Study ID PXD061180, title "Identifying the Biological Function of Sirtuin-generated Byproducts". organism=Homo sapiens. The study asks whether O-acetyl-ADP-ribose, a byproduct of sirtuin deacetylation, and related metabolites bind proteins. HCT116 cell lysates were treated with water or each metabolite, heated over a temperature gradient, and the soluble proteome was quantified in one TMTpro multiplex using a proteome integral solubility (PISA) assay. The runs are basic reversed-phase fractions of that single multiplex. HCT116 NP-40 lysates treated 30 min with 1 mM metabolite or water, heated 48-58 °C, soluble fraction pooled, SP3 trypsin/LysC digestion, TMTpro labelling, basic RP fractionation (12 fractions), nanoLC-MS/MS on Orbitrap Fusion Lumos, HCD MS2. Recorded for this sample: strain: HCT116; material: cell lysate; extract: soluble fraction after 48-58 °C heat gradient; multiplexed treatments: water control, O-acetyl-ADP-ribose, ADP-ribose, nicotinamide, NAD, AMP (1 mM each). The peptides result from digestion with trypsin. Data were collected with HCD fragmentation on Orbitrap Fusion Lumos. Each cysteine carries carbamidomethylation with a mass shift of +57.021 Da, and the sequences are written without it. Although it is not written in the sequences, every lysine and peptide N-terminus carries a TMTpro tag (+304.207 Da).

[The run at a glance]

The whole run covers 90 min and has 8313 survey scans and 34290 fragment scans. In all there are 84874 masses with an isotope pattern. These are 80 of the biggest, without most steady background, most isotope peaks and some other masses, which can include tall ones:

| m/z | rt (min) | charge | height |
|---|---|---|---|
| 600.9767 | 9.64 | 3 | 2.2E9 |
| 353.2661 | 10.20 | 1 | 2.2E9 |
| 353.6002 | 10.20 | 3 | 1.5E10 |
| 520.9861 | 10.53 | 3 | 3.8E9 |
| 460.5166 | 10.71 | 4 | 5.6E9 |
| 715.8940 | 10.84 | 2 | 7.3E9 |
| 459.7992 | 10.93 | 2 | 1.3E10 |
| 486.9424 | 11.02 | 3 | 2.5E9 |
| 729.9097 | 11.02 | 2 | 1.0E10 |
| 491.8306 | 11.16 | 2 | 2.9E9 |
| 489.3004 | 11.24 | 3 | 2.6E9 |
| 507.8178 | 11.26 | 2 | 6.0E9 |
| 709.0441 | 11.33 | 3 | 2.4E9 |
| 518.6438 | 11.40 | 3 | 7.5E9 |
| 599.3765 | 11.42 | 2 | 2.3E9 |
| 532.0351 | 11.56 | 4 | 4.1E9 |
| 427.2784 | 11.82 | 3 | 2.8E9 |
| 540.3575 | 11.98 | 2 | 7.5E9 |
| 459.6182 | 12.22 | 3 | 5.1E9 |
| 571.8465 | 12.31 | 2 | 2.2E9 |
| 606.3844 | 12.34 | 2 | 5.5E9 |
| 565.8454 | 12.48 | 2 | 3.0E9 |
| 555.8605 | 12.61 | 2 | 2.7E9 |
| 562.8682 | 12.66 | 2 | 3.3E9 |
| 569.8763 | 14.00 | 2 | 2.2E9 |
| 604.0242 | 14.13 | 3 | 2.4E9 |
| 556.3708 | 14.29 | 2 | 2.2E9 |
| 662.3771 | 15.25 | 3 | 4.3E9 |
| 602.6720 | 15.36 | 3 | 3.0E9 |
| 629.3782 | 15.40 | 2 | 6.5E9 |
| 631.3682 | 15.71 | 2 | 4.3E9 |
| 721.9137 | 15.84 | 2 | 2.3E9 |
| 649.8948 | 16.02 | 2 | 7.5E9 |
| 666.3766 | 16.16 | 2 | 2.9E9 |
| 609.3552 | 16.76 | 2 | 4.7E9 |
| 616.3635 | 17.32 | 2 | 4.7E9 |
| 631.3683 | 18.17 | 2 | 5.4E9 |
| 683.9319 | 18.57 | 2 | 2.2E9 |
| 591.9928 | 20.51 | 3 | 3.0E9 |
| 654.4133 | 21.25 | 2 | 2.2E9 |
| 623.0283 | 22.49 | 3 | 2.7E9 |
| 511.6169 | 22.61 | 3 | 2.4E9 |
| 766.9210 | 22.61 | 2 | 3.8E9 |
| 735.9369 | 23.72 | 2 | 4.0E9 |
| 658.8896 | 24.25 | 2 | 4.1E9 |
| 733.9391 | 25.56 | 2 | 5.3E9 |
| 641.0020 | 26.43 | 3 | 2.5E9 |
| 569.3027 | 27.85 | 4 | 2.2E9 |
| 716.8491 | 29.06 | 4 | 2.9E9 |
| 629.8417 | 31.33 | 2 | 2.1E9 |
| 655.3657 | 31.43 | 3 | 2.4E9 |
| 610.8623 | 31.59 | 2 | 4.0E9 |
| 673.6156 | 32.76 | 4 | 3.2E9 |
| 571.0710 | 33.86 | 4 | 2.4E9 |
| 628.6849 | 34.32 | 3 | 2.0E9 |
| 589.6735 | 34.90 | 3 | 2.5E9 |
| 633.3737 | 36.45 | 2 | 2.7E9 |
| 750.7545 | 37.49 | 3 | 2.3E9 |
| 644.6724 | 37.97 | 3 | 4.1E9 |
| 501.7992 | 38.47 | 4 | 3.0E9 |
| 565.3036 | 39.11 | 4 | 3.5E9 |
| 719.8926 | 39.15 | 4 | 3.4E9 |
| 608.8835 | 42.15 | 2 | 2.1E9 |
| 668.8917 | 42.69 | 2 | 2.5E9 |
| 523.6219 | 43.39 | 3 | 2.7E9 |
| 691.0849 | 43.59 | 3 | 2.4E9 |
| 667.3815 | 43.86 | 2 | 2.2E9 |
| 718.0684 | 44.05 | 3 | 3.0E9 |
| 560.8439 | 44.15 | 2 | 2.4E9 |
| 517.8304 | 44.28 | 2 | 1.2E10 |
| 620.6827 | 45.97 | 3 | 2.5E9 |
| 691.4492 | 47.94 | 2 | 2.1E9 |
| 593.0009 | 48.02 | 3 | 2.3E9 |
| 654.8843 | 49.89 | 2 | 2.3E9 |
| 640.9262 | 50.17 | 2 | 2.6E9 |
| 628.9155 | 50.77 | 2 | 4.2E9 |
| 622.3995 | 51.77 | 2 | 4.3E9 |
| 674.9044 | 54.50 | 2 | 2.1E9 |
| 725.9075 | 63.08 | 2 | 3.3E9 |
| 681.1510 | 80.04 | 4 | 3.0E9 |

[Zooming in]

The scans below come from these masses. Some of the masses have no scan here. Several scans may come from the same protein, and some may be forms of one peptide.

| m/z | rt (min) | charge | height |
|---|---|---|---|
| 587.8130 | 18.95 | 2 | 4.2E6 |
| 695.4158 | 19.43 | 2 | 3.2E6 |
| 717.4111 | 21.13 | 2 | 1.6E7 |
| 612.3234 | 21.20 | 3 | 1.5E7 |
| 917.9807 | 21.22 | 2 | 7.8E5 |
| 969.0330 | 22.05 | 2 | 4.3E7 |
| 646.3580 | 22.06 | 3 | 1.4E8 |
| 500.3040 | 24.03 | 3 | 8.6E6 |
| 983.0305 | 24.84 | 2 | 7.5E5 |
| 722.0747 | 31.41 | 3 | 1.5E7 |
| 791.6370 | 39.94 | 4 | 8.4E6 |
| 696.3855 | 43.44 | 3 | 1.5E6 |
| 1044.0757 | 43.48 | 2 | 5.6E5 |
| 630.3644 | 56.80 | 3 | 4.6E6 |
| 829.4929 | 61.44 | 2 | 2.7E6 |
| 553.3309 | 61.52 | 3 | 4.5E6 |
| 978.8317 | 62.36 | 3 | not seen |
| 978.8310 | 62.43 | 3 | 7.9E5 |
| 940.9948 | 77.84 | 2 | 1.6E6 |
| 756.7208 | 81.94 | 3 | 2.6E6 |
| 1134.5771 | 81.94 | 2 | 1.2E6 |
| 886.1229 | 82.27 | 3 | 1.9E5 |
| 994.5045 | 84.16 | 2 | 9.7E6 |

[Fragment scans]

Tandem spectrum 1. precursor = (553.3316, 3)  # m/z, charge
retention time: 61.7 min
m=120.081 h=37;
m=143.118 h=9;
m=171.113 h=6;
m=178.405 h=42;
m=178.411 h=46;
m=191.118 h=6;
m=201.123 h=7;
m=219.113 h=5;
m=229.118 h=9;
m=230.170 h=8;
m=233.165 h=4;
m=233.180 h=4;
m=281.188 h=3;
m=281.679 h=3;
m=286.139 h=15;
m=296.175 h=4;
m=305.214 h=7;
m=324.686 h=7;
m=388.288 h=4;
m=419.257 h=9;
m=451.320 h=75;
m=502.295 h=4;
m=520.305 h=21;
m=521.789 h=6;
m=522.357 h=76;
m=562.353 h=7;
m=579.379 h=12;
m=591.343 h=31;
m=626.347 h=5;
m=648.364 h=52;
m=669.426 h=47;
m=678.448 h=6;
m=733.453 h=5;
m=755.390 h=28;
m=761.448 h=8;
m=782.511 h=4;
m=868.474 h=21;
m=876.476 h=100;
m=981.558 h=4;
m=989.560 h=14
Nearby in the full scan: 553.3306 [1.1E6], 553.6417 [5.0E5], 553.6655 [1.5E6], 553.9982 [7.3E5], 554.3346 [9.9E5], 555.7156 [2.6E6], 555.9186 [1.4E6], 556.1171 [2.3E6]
Ranked matches:
#1 NTAGLDIFAK | very high, 99%
Ions assigned:
- y1, 451.32
- y2, 522.36
- y3, 669.43
- y4, 782.51
- b1, 419.26
- b2, 520.31
- b3, 591.34
- b4, 648.36
- b5, 761.45
- b6, 876.48
- b7, 989.56
- b2-H2O, 502.30
- a5, 733.45
- internal GL-CO, 143.12
- internal GL, 171.11
- internal FA-CO, 191.12
- internal LD-CO, 201.12
- internal FA, 219.11
- internal LD, 229.12
- internal GLD, 286.14
- imm F, 120.08
- intact tag, 305.21

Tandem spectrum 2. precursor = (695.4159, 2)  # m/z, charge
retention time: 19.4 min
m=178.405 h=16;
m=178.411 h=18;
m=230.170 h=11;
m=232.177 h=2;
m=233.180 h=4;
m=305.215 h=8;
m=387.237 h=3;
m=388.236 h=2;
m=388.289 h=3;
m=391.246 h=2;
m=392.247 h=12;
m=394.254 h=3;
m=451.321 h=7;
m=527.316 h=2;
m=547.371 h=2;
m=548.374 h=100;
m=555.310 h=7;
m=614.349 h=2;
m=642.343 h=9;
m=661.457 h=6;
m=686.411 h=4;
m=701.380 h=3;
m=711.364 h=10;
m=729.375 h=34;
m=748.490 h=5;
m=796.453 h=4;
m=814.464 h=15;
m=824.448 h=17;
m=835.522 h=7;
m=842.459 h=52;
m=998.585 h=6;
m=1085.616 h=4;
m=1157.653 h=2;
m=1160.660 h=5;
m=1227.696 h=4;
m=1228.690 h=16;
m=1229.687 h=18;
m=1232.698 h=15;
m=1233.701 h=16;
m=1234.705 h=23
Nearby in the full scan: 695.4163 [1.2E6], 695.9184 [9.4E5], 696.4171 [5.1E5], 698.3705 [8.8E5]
Ranked matches:
#1 SYSSIPK | very high, 99%
Ions assigned:
- y1, 451.32
- y2, 548.37
- y3, 661.46
- y4, 748.49
- y5, 835.52
- y6, 998.59
- b1, 392.25
- b2, 555.31
- b3, 642.34
- b4, 729.38
- b5, 842.46
- b4-H2O, 711.36
- b5-H2O, 824.45
- a2, 527.32
- a3, 614.35
- a4, 701.38
- a5, 814.46
- parent-H2O++, 686.41
- intact tag, 305.22

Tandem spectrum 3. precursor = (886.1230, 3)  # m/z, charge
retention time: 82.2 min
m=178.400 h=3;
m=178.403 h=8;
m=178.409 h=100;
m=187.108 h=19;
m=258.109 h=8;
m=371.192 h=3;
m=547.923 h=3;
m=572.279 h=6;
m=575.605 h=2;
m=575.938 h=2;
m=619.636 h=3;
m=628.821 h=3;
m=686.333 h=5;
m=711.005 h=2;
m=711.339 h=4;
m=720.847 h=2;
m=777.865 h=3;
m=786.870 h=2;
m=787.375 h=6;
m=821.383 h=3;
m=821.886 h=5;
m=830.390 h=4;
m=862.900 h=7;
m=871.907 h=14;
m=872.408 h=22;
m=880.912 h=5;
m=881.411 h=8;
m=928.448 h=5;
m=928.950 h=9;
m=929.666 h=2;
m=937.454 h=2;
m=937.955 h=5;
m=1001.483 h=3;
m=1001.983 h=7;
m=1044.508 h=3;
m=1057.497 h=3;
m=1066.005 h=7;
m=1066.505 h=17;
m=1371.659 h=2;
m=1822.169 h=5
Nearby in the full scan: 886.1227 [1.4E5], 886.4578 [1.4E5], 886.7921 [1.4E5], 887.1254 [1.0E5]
Ranked matches:
#1 NGPGFHNDIDSNSTIQEILIPA | high, 90%
Ions assigned:
- y2, 187.11
- b8++, 572.28
- b9++, 628.82
- b10, 1371.66
- b10++, 686.33
- b12++, 786.87
- b13++, 830.39
- b14++, 880.91
- b15++, 937.45
- b16++, 1001.48
- b17++, 1066.01
- b11-H2O++, 720.85
- b12-H2O++, 777.87
- b13-H2O++, 821.38
- b14-H2O++, 871.91
- b15-H2O++, 928.45
- b17-NH3++, 1057.50
- internal IQE, 371.19
- b13-H2O++ 13C, 821.89
- b14-H2O++ 13C, 872.41
- b14++ 13C, 881.41
- b15-H2O++ 13C, 928.95
- b16++ 13C, 1001.98

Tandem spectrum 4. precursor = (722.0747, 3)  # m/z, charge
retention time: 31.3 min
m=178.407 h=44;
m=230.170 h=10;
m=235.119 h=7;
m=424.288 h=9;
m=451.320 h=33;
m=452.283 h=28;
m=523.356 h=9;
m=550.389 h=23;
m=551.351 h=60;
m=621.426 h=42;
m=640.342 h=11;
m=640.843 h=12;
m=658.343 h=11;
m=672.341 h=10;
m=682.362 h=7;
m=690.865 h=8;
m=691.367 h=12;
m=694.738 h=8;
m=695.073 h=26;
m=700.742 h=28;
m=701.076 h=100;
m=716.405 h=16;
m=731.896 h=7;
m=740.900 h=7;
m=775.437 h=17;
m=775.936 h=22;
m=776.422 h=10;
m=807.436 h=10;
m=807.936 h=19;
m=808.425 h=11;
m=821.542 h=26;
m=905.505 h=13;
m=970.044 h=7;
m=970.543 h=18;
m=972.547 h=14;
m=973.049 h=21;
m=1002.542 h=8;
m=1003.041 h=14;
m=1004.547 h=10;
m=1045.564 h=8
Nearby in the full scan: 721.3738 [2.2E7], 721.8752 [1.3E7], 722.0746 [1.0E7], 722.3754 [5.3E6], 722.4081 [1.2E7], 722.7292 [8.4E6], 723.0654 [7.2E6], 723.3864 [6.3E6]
Ranked matches:
#1 FVPQEM(ox)GPHTVAVK | very high, 99%
Ions assigned:
- y1, 451.32
- y2, 550.39
- y3, 621.43
- y5, 821.54
- y12++, 807.44
- b1, 452.28
- b2, 551.35
- b5, 905.51
- b9++, 672.34
- y12-CH4SO++, 775.44
- b7-CH4SO, 1045.56
- a1, 424.29
- a2, 523.36
- parent-CH4SO+++, 700.74
- parent-NH3+++, 716.41
- y12-CH4SO++ 13C, 775.94
- y12++ 13C, 807.94

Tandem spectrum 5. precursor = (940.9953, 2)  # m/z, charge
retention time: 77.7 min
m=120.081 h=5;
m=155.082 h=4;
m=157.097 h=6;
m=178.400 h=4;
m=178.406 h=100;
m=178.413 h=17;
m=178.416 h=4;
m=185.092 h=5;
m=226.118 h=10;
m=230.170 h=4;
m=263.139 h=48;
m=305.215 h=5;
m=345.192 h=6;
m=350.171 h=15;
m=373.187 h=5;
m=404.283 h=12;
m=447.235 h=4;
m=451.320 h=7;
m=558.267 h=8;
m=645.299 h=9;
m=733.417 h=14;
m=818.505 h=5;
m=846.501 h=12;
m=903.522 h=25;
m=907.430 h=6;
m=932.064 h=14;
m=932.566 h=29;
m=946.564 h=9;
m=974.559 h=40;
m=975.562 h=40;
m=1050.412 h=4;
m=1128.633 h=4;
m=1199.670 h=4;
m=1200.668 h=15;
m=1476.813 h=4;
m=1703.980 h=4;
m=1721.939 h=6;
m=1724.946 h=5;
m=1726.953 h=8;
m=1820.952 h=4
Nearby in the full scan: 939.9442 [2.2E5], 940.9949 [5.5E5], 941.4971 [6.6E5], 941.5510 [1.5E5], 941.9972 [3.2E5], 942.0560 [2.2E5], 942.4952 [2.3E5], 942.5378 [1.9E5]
Ranked matches:
#1 VGGTNLGAPGAFGQSPF | very high, 99%
Ions assigned:
- y2, 263.14
- y3, 350.17
- y9, 907.43
- b1, 404.28
- b5, 733.42
- b6, 846.50
- b7, 903.52
- b8, 974.56
- b10, 1128.63
- b11, 1199.67
- a6, 818.51
- a8, 946.56
- internal GAP, 226.12
- internal PGAF, 373.19
- internal PGAFGQ, 558.27
- imm F, 120.08
- intact tag, 305.22
- b8 13C, 975.56

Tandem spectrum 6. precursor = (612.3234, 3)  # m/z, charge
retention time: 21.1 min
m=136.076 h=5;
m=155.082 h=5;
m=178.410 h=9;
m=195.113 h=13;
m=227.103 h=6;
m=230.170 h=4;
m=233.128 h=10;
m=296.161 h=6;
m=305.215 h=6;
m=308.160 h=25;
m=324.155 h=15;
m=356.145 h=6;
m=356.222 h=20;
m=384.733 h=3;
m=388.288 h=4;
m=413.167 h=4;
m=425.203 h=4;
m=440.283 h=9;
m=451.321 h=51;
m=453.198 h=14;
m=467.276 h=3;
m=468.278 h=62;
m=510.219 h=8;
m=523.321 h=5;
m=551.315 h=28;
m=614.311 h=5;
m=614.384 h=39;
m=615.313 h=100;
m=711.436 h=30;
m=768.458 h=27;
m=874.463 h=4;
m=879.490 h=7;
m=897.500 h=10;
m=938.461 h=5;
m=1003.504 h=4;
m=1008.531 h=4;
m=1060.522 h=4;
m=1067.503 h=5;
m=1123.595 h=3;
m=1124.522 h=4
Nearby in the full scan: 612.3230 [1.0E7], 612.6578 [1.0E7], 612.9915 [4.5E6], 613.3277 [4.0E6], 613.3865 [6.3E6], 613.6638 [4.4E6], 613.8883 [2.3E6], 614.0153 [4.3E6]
Ranked matches:
#1 YM(ox)PPEEGPYK | very high, 99%
Ions assigned:
- y1, 451.32
- y2, 614.38
- y3, 711.44
- y3++, 356.22
- y4, 768.46
- y4++, 384.73
- y5, 897.50
- y7, 1123.60
- b1, 468.28
- b2, 615.31
- b5, 938.46
- b6, 1067.50
- b7, 1124.52
- y5-H2O, 879.49
- y6-H2O, 1008.53
- b2-CH4SO, 551.32
- b5-CH4SO, 874.46
- b6-CH4SO, 1003.50
- b7-CH4SO, 1060.52
- a1, 440.28
- internal GP, 155.08
- internal PP, 195.11
- internal PE, 227.10
- internal PPE, 324.16
- internal PEE, 356.15
- internal PEEG, 413.17
- internal PPEE, 453.20
- internal PPEEG, 510.22
- imm Y, 136.08
- intact tag, 305.22

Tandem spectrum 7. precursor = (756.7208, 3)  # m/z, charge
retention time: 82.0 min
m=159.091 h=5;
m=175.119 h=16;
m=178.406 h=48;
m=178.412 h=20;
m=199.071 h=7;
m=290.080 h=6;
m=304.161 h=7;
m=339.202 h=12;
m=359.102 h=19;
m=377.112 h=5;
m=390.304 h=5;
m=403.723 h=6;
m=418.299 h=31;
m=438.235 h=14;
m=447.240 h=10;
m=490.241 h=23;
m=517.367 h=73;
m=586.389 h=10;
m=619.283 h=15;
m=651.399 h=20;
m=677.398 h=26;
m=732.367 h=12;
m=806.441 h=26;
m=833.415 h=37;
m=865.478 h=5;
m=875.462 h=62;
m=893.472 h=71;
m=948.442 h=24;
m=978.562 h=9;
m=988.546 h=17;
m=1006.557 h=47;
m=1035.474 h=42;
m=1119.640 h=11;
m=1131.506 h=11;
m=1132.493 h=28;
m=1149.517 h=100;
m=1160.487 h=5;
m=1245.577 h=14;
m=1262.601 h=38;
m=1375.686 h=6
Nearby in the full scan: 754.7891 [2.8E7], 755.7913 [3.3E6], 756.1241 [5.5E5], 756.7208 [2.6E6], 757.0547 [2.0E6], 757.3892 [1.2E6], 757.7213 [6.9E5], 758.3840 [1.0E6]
Ranked matches:
#1 LVCESLINSDTLEWER | very high, 99%
Ions assigned:
- y1, 175.12
- y2, 304.16
- y3, 490.24
- y4, 619.28
- y5, 732.37
- y6, 833.42
- y7, 948.44
- y8, 1035.47
- y9, 1149.52
- y10, 1262.60
- y11, 1375.69
- b1, 418.30
- b2, 517.37
- b3, 677.40
- b4, 806.44
- b5, 893.47
- b6, 1006.56
- b7, 1119.64
- y9-H2O, 1131.51
- y9-NH3, 1132.49
- y10-NH3, 1245.58
- b5-H2O, 875.46
- b6-H2O, 988.55
- a1, 390.30
- a5, 865.48
- a6, 978.56
- internal CE, 290.08
- internal CES-H2O, 359.10
- internal CES, 377.11
- imm W, 159.09

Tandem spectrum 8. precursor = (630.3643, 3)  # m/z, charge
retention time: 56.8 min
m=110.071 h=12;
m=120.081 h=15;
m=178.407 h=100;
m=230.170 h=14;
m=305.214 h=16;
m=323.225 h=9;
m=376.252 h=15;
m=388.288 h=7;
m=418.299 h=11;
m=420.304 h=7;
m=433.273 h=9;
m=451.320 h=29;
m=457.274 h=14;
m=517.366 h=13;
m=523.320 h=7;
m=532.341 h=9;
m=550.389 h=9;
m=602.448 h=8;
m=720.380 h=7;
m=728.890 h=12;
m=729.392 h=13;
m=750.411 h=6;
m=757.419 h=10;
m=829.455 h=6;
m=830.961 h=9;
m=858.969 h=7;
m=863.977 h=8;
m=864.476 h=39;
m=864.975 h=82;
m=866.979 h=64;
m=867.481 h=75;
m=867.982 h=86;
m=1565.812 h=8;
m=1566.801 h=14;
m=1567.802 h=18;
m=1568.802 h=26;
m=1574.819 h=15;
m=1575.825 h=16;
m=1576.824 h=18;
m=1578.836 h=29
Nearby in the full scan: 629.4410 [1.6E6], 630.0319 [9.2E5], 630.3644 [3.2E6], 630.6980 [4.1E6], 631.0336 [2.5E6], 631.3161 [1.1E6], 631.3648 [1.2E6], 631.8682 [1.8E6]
Ranked matches: not identified

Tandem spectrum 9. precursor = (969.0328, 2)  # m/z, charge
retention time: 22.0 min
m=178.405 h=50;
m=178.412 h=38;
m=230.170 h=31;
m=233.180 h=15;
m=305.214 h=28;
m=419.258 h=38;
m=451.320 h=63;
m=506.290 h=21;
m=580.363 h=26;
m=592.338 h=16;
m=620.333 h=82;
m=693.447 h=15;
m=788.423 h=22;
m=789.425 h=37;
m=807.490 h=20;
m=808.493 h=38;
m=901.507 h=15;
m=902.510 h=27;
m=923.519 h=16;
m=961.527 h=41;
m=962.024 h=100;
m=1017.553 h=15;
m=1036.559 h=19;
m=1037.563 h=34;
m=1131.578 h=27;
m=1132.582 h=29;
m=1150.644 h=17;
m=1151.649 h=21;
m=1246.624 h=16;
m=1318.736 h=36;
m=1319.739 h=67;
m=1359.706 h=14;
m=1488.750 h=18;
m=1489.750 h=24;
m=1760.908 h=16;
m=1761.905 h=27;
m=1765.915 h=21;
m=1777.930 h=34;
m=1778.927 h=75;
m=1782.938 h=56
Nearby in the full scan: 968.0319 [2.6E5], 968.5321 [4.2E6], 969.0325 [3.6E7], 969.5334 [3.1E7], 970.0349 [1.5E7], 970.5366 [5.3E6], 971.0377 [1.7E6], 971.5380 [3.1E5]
Ranked matches:
#1 NSNPALNDNLEK | very high, 99%
Ions assigned:
- y1, 451.32
- y2, 580.36
- y3, 693.45
- y4, 807.49
- y6, 1036.56
- b1, 419.26
- b2, 506.29
- b3, 620.33
- b5, 788.42
- b6, 901.51
- a3, 592.34
- intact tag, 305.21

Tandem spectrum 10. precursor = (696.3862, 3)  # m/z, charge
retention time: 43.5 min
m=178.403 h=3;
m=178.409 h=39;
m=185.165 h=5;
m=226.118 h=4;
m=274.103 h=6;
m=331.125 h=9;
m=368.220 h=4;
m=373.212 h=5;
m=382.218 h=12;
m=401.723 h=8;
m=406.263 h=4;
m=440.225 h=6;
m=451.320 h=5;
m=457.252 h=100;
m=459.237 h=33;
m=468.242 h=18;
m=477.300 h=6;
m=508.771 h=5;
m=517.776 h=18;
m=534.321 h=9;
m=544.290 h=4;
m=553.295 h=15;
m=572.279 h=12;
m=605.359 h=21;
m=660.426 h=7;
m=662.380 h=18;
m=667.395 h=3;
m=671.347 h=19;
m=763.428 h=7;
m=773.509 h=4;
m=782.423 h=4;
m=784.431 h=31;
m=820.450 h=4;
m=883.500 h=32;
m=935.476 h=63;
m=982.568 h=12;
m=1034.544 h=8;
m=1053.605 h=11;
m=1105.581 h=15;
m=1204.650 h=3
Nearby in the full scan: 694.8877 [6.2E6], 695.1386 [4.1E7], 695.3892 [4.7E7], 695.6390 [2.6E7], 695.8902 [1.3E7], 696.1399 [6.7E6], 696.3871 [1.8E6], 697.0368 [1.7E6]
Ranked matches:
#1 TAGAGTGDVAVVIVDPQGR | very high, 99%
Ions assigned:
- y4, 457.25
- y5, 572.28
- y6, 671.35
- y7, 784.43
- y8, 883.50
- y9, 982.57
- y10, 1053.61
- b1, 406.26
- b2, 477.30
- b3, 534.32
- b4, 605.36
- b5, 662.38
- b6, 763.43
- b7, 820.45
- b8, 935.48
- b9, 1034.54
- b10, 1105.58
- b11, 1204.65
- y4-NH3, 440.23
- internal PQ, 226.12
- internal TGD, 274.10
- internal GTGD, 331.13

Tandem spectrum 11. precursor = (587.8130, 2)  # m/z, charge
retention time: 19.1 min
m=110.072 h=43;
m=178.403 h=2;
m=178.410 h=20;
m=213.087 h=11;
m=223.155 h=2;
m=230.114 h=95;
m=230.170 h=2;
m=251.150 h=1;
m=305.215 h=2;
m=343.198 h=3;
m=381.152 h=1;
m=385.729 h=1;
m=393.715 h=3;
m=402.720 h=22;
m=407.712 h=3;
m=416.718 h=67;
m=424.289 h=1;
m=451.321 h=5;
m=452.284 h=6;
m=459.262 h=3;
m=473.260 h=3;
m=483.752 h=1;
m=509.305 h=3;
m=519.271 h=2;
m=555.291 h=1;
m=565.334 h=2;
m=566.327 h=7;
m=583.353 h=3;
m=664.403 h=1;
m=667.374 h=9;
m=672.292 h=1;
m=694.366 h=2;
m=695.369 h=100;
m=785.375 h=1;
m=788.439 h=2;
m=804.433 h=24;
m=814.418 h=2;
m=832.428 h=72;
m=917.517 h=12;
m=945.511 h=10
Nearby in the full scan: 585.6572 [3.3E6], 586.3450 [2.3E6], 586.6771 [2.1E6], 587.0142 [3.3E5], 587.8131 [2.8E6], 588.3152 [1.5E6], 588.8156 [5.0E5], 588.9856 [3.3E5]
Ranked matches:
#1 FGGEHIPN | very high, 99%
Ions assigned:
- y2, 230.11
- y3, 343.20
- b1, 452.28
- b2, 509.31
- b3, 566.33
- b4, 695.37
- b5, 832.43
- b5++, 416.72
- b6, 945.51
- b6++, 473.26
- y2-NH3, 213.09
- b5-H2O, 814.42
- b5-H2O++, 407.71
- a1, 424.29
- a4, 667.37
- a5, 804.43
- a6, 917.52
- internal HI-CO, 223.16
- internal HI, 251.15
- internal GGEH, 381.15
- imm H, 110.07
- intact tag, 305.22

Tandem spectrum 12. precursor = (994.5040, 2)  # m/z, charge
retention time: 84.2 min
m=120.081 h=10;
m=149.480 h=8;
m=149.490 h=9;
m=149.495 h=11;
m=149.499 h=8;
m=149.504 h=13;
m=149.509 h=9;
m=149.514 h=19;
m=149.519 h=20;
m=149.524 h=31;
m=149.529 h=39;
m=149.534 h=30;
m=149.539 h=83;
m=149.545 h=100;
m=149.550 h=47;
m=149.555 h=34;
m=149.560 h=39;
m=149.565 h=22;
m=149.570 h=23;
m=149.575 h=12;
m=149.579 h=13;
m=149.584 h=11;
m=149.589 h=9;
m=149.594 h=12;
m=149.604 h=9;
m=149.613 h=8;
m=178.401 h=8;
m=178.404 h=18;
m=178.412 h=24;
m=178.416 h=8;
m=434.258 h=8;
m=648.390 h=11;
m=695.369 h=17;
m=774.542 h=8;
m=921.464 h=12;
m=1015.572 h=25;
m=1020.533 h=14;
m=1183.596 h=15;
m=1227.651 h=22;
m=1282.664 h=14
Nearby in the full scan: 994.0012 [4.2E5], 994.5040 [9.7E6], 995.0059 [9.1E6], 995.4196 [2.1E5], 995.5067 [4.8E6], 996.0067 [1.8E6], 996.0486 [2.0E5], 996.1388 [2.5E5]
Ranked matches:
#1 DQFPEVYVPTVFEN | moderate, 70%
Ions assigned:
- b3, 695.37
- b5, 921.46
- b6, 1020.53
- b7, 1183.60
- b8, 1282.66
- imm F, 120.08

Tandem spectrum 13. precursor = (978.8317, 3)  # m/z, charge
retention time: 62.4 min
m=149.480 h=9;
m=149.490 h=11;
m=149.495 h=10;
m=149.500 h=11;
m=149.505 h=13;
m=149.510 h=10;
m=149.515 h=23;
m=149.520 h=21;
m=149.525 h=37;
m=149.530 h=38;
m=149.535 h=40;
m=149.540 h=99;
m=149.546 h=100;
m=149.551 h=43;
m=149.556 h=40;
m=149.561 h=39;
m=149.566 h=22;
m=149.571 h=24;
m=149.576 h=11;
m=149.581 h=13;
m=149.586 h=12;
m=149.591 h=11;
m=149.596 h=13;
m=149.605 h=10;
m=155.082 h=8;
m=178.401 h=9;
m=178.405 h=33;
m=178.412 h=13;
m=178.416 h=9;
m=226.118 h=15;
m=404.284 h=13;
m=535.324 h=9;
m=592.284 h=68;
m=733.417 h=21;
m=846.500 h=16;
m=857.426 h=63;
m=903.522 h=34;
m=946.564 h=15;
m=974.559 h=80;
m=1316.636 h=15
Against scan 5, the neutral mass is about 1053.50 Da heavier. Recurring here: scan 5's b1, b5, b6, b7 and b8. Moved by the same mass: scan 5's y2 to 1316.64 (y12 here).
Ranked matches:
#1 VGGTNLGAPGAFGQSPFSQPPAPPHQN | high, 90%
Ions assigned:
- y5, 592.28
- y8, 857.43
- y12, 1316.64
- b1, 404.28
- b5, 733.42
- b6, 846.50
- b7, 903.52
- b8, 974.56
- a8, 946.56
- internal GAP, 226.12

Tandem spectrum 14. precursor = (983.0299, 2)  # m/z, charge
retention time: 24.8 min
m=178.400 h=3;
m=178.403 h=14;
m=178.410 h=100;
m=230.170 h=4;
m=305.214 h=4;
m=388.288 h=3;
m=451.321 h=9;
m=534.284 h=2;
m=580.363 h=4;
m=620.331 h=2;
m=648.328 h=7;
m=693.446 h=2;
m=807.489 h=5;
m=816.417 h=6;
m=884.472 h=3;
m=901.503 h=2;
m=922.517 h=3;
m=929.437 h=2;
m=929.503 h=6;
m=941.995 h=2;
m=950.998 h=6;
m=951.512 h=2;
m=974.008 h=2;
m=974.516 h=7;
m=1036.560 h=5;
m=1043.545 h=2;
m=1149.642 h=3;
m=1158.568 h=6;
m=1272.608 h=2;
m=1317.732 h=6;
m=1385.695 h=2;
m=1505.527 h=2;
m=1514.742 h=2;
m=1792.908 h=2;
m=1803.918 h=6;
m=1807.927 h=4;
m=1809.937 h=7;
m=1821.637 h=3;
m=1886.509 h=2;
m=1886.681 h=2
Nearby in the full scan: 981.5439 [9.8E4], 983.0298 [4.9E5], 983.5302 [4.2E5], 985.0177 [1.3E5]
Compared with scan 9, the neutral mass is about 27.99 Da heavier. Recurring here: that scan's y1, y2, y3, y4 and y6. Shifted by that mass: that scan's b2 to 534.28, b3 to 648.33, b5 to 816.42, b6 to 929.50.
Ranked matches:
#1 NS(fo)NPALNDNLEK | high, 90%
Ions assigned:
- y1, 451.32
- y2, 580.36
- y3, 693.45
- y4, 807.49
- y5, 922.52
- y6, 1036.56
- y7, 1149.64
- y9, 1317.73
- b2, 534.28
- b3, 648.33
- b5, 816.42
- b6, 929.50
- b7, 1043.55
- b8, 1158.57
- b9, 1272.61
- b10, 1385.70
- b11, 1514.74
- a3, 620.33
- a6, 901.50
- parent-NH3++, 974.52
- intact tag, 305.21

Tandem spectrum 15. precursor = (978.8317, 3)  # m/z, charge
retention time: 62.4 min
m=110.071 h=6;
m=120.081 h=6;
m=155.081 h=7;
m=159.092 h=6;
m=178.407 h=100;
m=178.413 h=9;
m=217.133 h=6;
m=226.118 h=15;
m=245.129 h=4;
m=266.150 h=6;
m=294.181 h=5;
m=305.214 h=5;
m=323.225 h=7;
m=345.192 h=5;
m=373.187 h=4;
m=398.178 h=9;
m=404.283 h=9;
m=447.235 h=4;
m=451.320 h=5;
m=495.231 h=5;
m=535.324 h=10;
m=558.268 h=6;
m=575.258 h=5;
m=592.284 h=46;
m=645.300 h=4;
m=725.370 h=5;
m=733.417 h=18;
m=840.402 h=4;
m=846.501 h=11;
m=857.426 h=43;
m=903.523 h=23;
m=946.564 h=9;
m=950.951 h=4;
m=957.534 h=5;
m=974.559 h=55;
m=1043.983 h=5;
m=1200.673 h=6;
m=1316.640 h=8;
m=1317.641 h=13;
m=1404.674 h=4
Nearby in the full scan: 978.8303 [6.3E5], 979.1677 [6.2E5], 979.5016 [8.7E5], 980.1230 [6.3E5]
Same precursor as scan 13 and at about the same time. The peaks in common include that scan's b1, b5, b6, b7, b8, y5, y8 and y12.
Ranked matches:
#1 VGGTNLGAPGAFGQSPFSQPPAPPHQN | high, 90%
Ions assigned:
- y3, 398.18
- y4, 495.23
- y5, 592.28
- y8, 857.43
- y12, 1316.64
- b1, 404.28
- b5, 733.42
- b6, 846.50
- b7, 903.52
- b8, 974.56
- y5-NH3, 575.26
- y8-NH3, 840.40
- b8-NH3, 957.53
- a8, 946.56
- internal PG, 155.08
- internal PF-CO, 217.13
- internal QP, 226.12
- internal PF, 245.13
- internal PPA, 266.15
- internal PGAF, 373.19
- internal PGAFGQ, 558.27
- imm H, 110.07
- imm F, 120.08
- intact tag, 305.21

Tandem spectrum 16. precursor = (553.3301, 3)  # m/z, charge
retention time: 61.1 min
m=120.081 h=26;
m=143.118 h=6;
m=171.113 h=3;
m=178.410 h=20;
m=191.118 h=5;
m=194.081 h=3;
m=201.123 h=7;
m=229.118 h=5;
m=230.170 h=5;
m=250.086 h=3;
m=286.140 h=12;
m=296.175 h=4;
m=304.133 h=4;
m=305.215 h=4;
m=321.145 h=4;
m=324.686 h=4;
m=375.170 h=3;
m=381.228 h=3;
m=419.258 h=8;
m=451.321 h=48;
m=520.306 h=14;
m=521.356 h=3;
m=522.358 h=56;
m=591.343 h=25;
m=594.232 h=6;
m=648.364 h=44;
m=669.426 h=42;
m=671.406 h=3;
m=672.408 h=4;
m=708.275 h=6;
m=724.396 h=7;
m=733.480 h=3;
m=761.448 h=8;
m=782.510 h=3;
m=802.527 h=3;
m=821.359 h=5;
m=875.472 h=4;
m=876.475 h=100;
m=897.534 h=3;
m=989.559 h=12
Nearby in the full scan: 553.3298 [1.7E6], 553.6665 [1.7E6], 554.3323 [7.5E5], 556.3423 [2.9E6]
The same precursor as scan 1. Recurring here: scan 1's b4, b5, b6, b7, y1, y2, y3 and y4.
Ranked matches:
#1 NTAGLDIFAK | very high, 99%
Ions assigned:
- y1, 451.32
- y2, 522.36
- y3, 669.43
- y4, 782.51
- y5, 897.53
- b1, 419.26
- b2, 520.31
- b3, 591.34
- b4, 648.36
- b5, 761.45
- b6, 876.48
- b7, 989.56
- internal GL-CO, 143.12
- internal GL, 171.11
- internal LD-CO, 201.12
- internal LD, 229.12
- internal GLD, 286.14
- imm F, 120.08
- intact tag, 305.22

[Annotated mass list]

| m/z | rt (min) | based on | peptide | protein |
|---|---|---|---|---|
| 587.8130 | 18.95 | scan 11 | FGGEHIPN | FLNC |
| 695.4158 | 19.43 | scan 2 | SYSSIPK | FLNC |
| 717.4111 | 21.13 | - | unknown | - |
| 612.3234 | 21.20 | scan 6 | YM(ox)PPEEGPYK | FLNC |
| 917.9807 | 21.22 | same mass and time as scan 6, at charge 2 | YM(ox)PPEEGPYK | FLNC |
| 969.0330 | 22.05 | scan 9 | NSNPALNDNLEK | CLIC1 |
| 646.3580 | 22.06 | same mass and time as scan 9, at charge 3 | NSNPALNDNLEK | CLIC1 |
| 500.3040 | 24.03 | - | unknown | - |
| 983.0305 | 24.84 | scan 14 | NS(fo)NPALNDNLEK | CLIC1 |
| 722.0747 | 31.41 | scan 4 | FVPQEM(ox)GPHTVAVK | FLNC |
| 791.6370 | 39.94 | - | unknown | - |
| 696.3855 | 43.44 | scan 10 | TAGAGTGDVAVVIVDPQGR | FLNC |
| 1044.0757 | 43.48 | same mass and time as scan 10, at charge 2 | TAGAGTGDVAVVIVDPQGR | FLNC |
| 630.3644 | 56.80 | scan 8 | unknown | - |
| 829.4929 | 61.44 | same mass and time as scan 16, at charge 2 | NTAGLDIFAK | CLIC1 |
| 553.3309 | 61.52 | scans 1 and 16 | NTAGLDIFAK | CLIC1 |
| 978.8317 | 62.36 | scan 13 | VGGTNLGAPGAFGQSPFSQPPAPPHQN | FUBP3 |
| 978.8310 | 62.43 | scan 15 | VGGTNLGAPGAFGQSPFSQPPAPPHQN | FUBP3 |
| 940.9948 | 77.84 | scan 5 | VGGTNLGAPGAFGQSPF | FUBP3 |
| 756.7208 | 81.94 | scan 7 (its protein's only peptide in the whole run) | LVCESLINSDTLEWER | MED23 (rests on one peptide) |
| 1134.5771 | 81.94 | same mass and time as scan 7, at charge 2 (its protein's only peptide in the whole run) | LVCESLINSDTLEWER | MED23 (rests on one peptide) |
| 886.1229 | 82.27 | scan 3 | NGPGFHNDIDSNSTIQEILIPA | FUBP3 |
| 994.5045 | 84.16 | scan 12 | DQFPEVYVPTVFEN (uncertain) | RHOA (or a close relative), if the peptide is right |

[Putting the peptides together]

- Scans 1, 9, 14 and 16: 2 peptides of Chloride intracellular channel protein 1 (CLIC1, O00299). These scans cover residues 104-113 and 120-131 of its 241 residues.
- Scans 2, 4, 6, 10 and 11: 5 peptides of Filamin-C (FLNC, Q14315). These scans cover residues 402-420, 1028-1037, 1720-1727, 2278-2291 and 2624-2630 of its 2725 residues.
- Scans 3, 5, 13 and 15: 3 peptides of Far upstream element-binding protein 3 (FUBP3, Q96I24). These scans cover residues 150-171 and 425-451 of its 572 residues.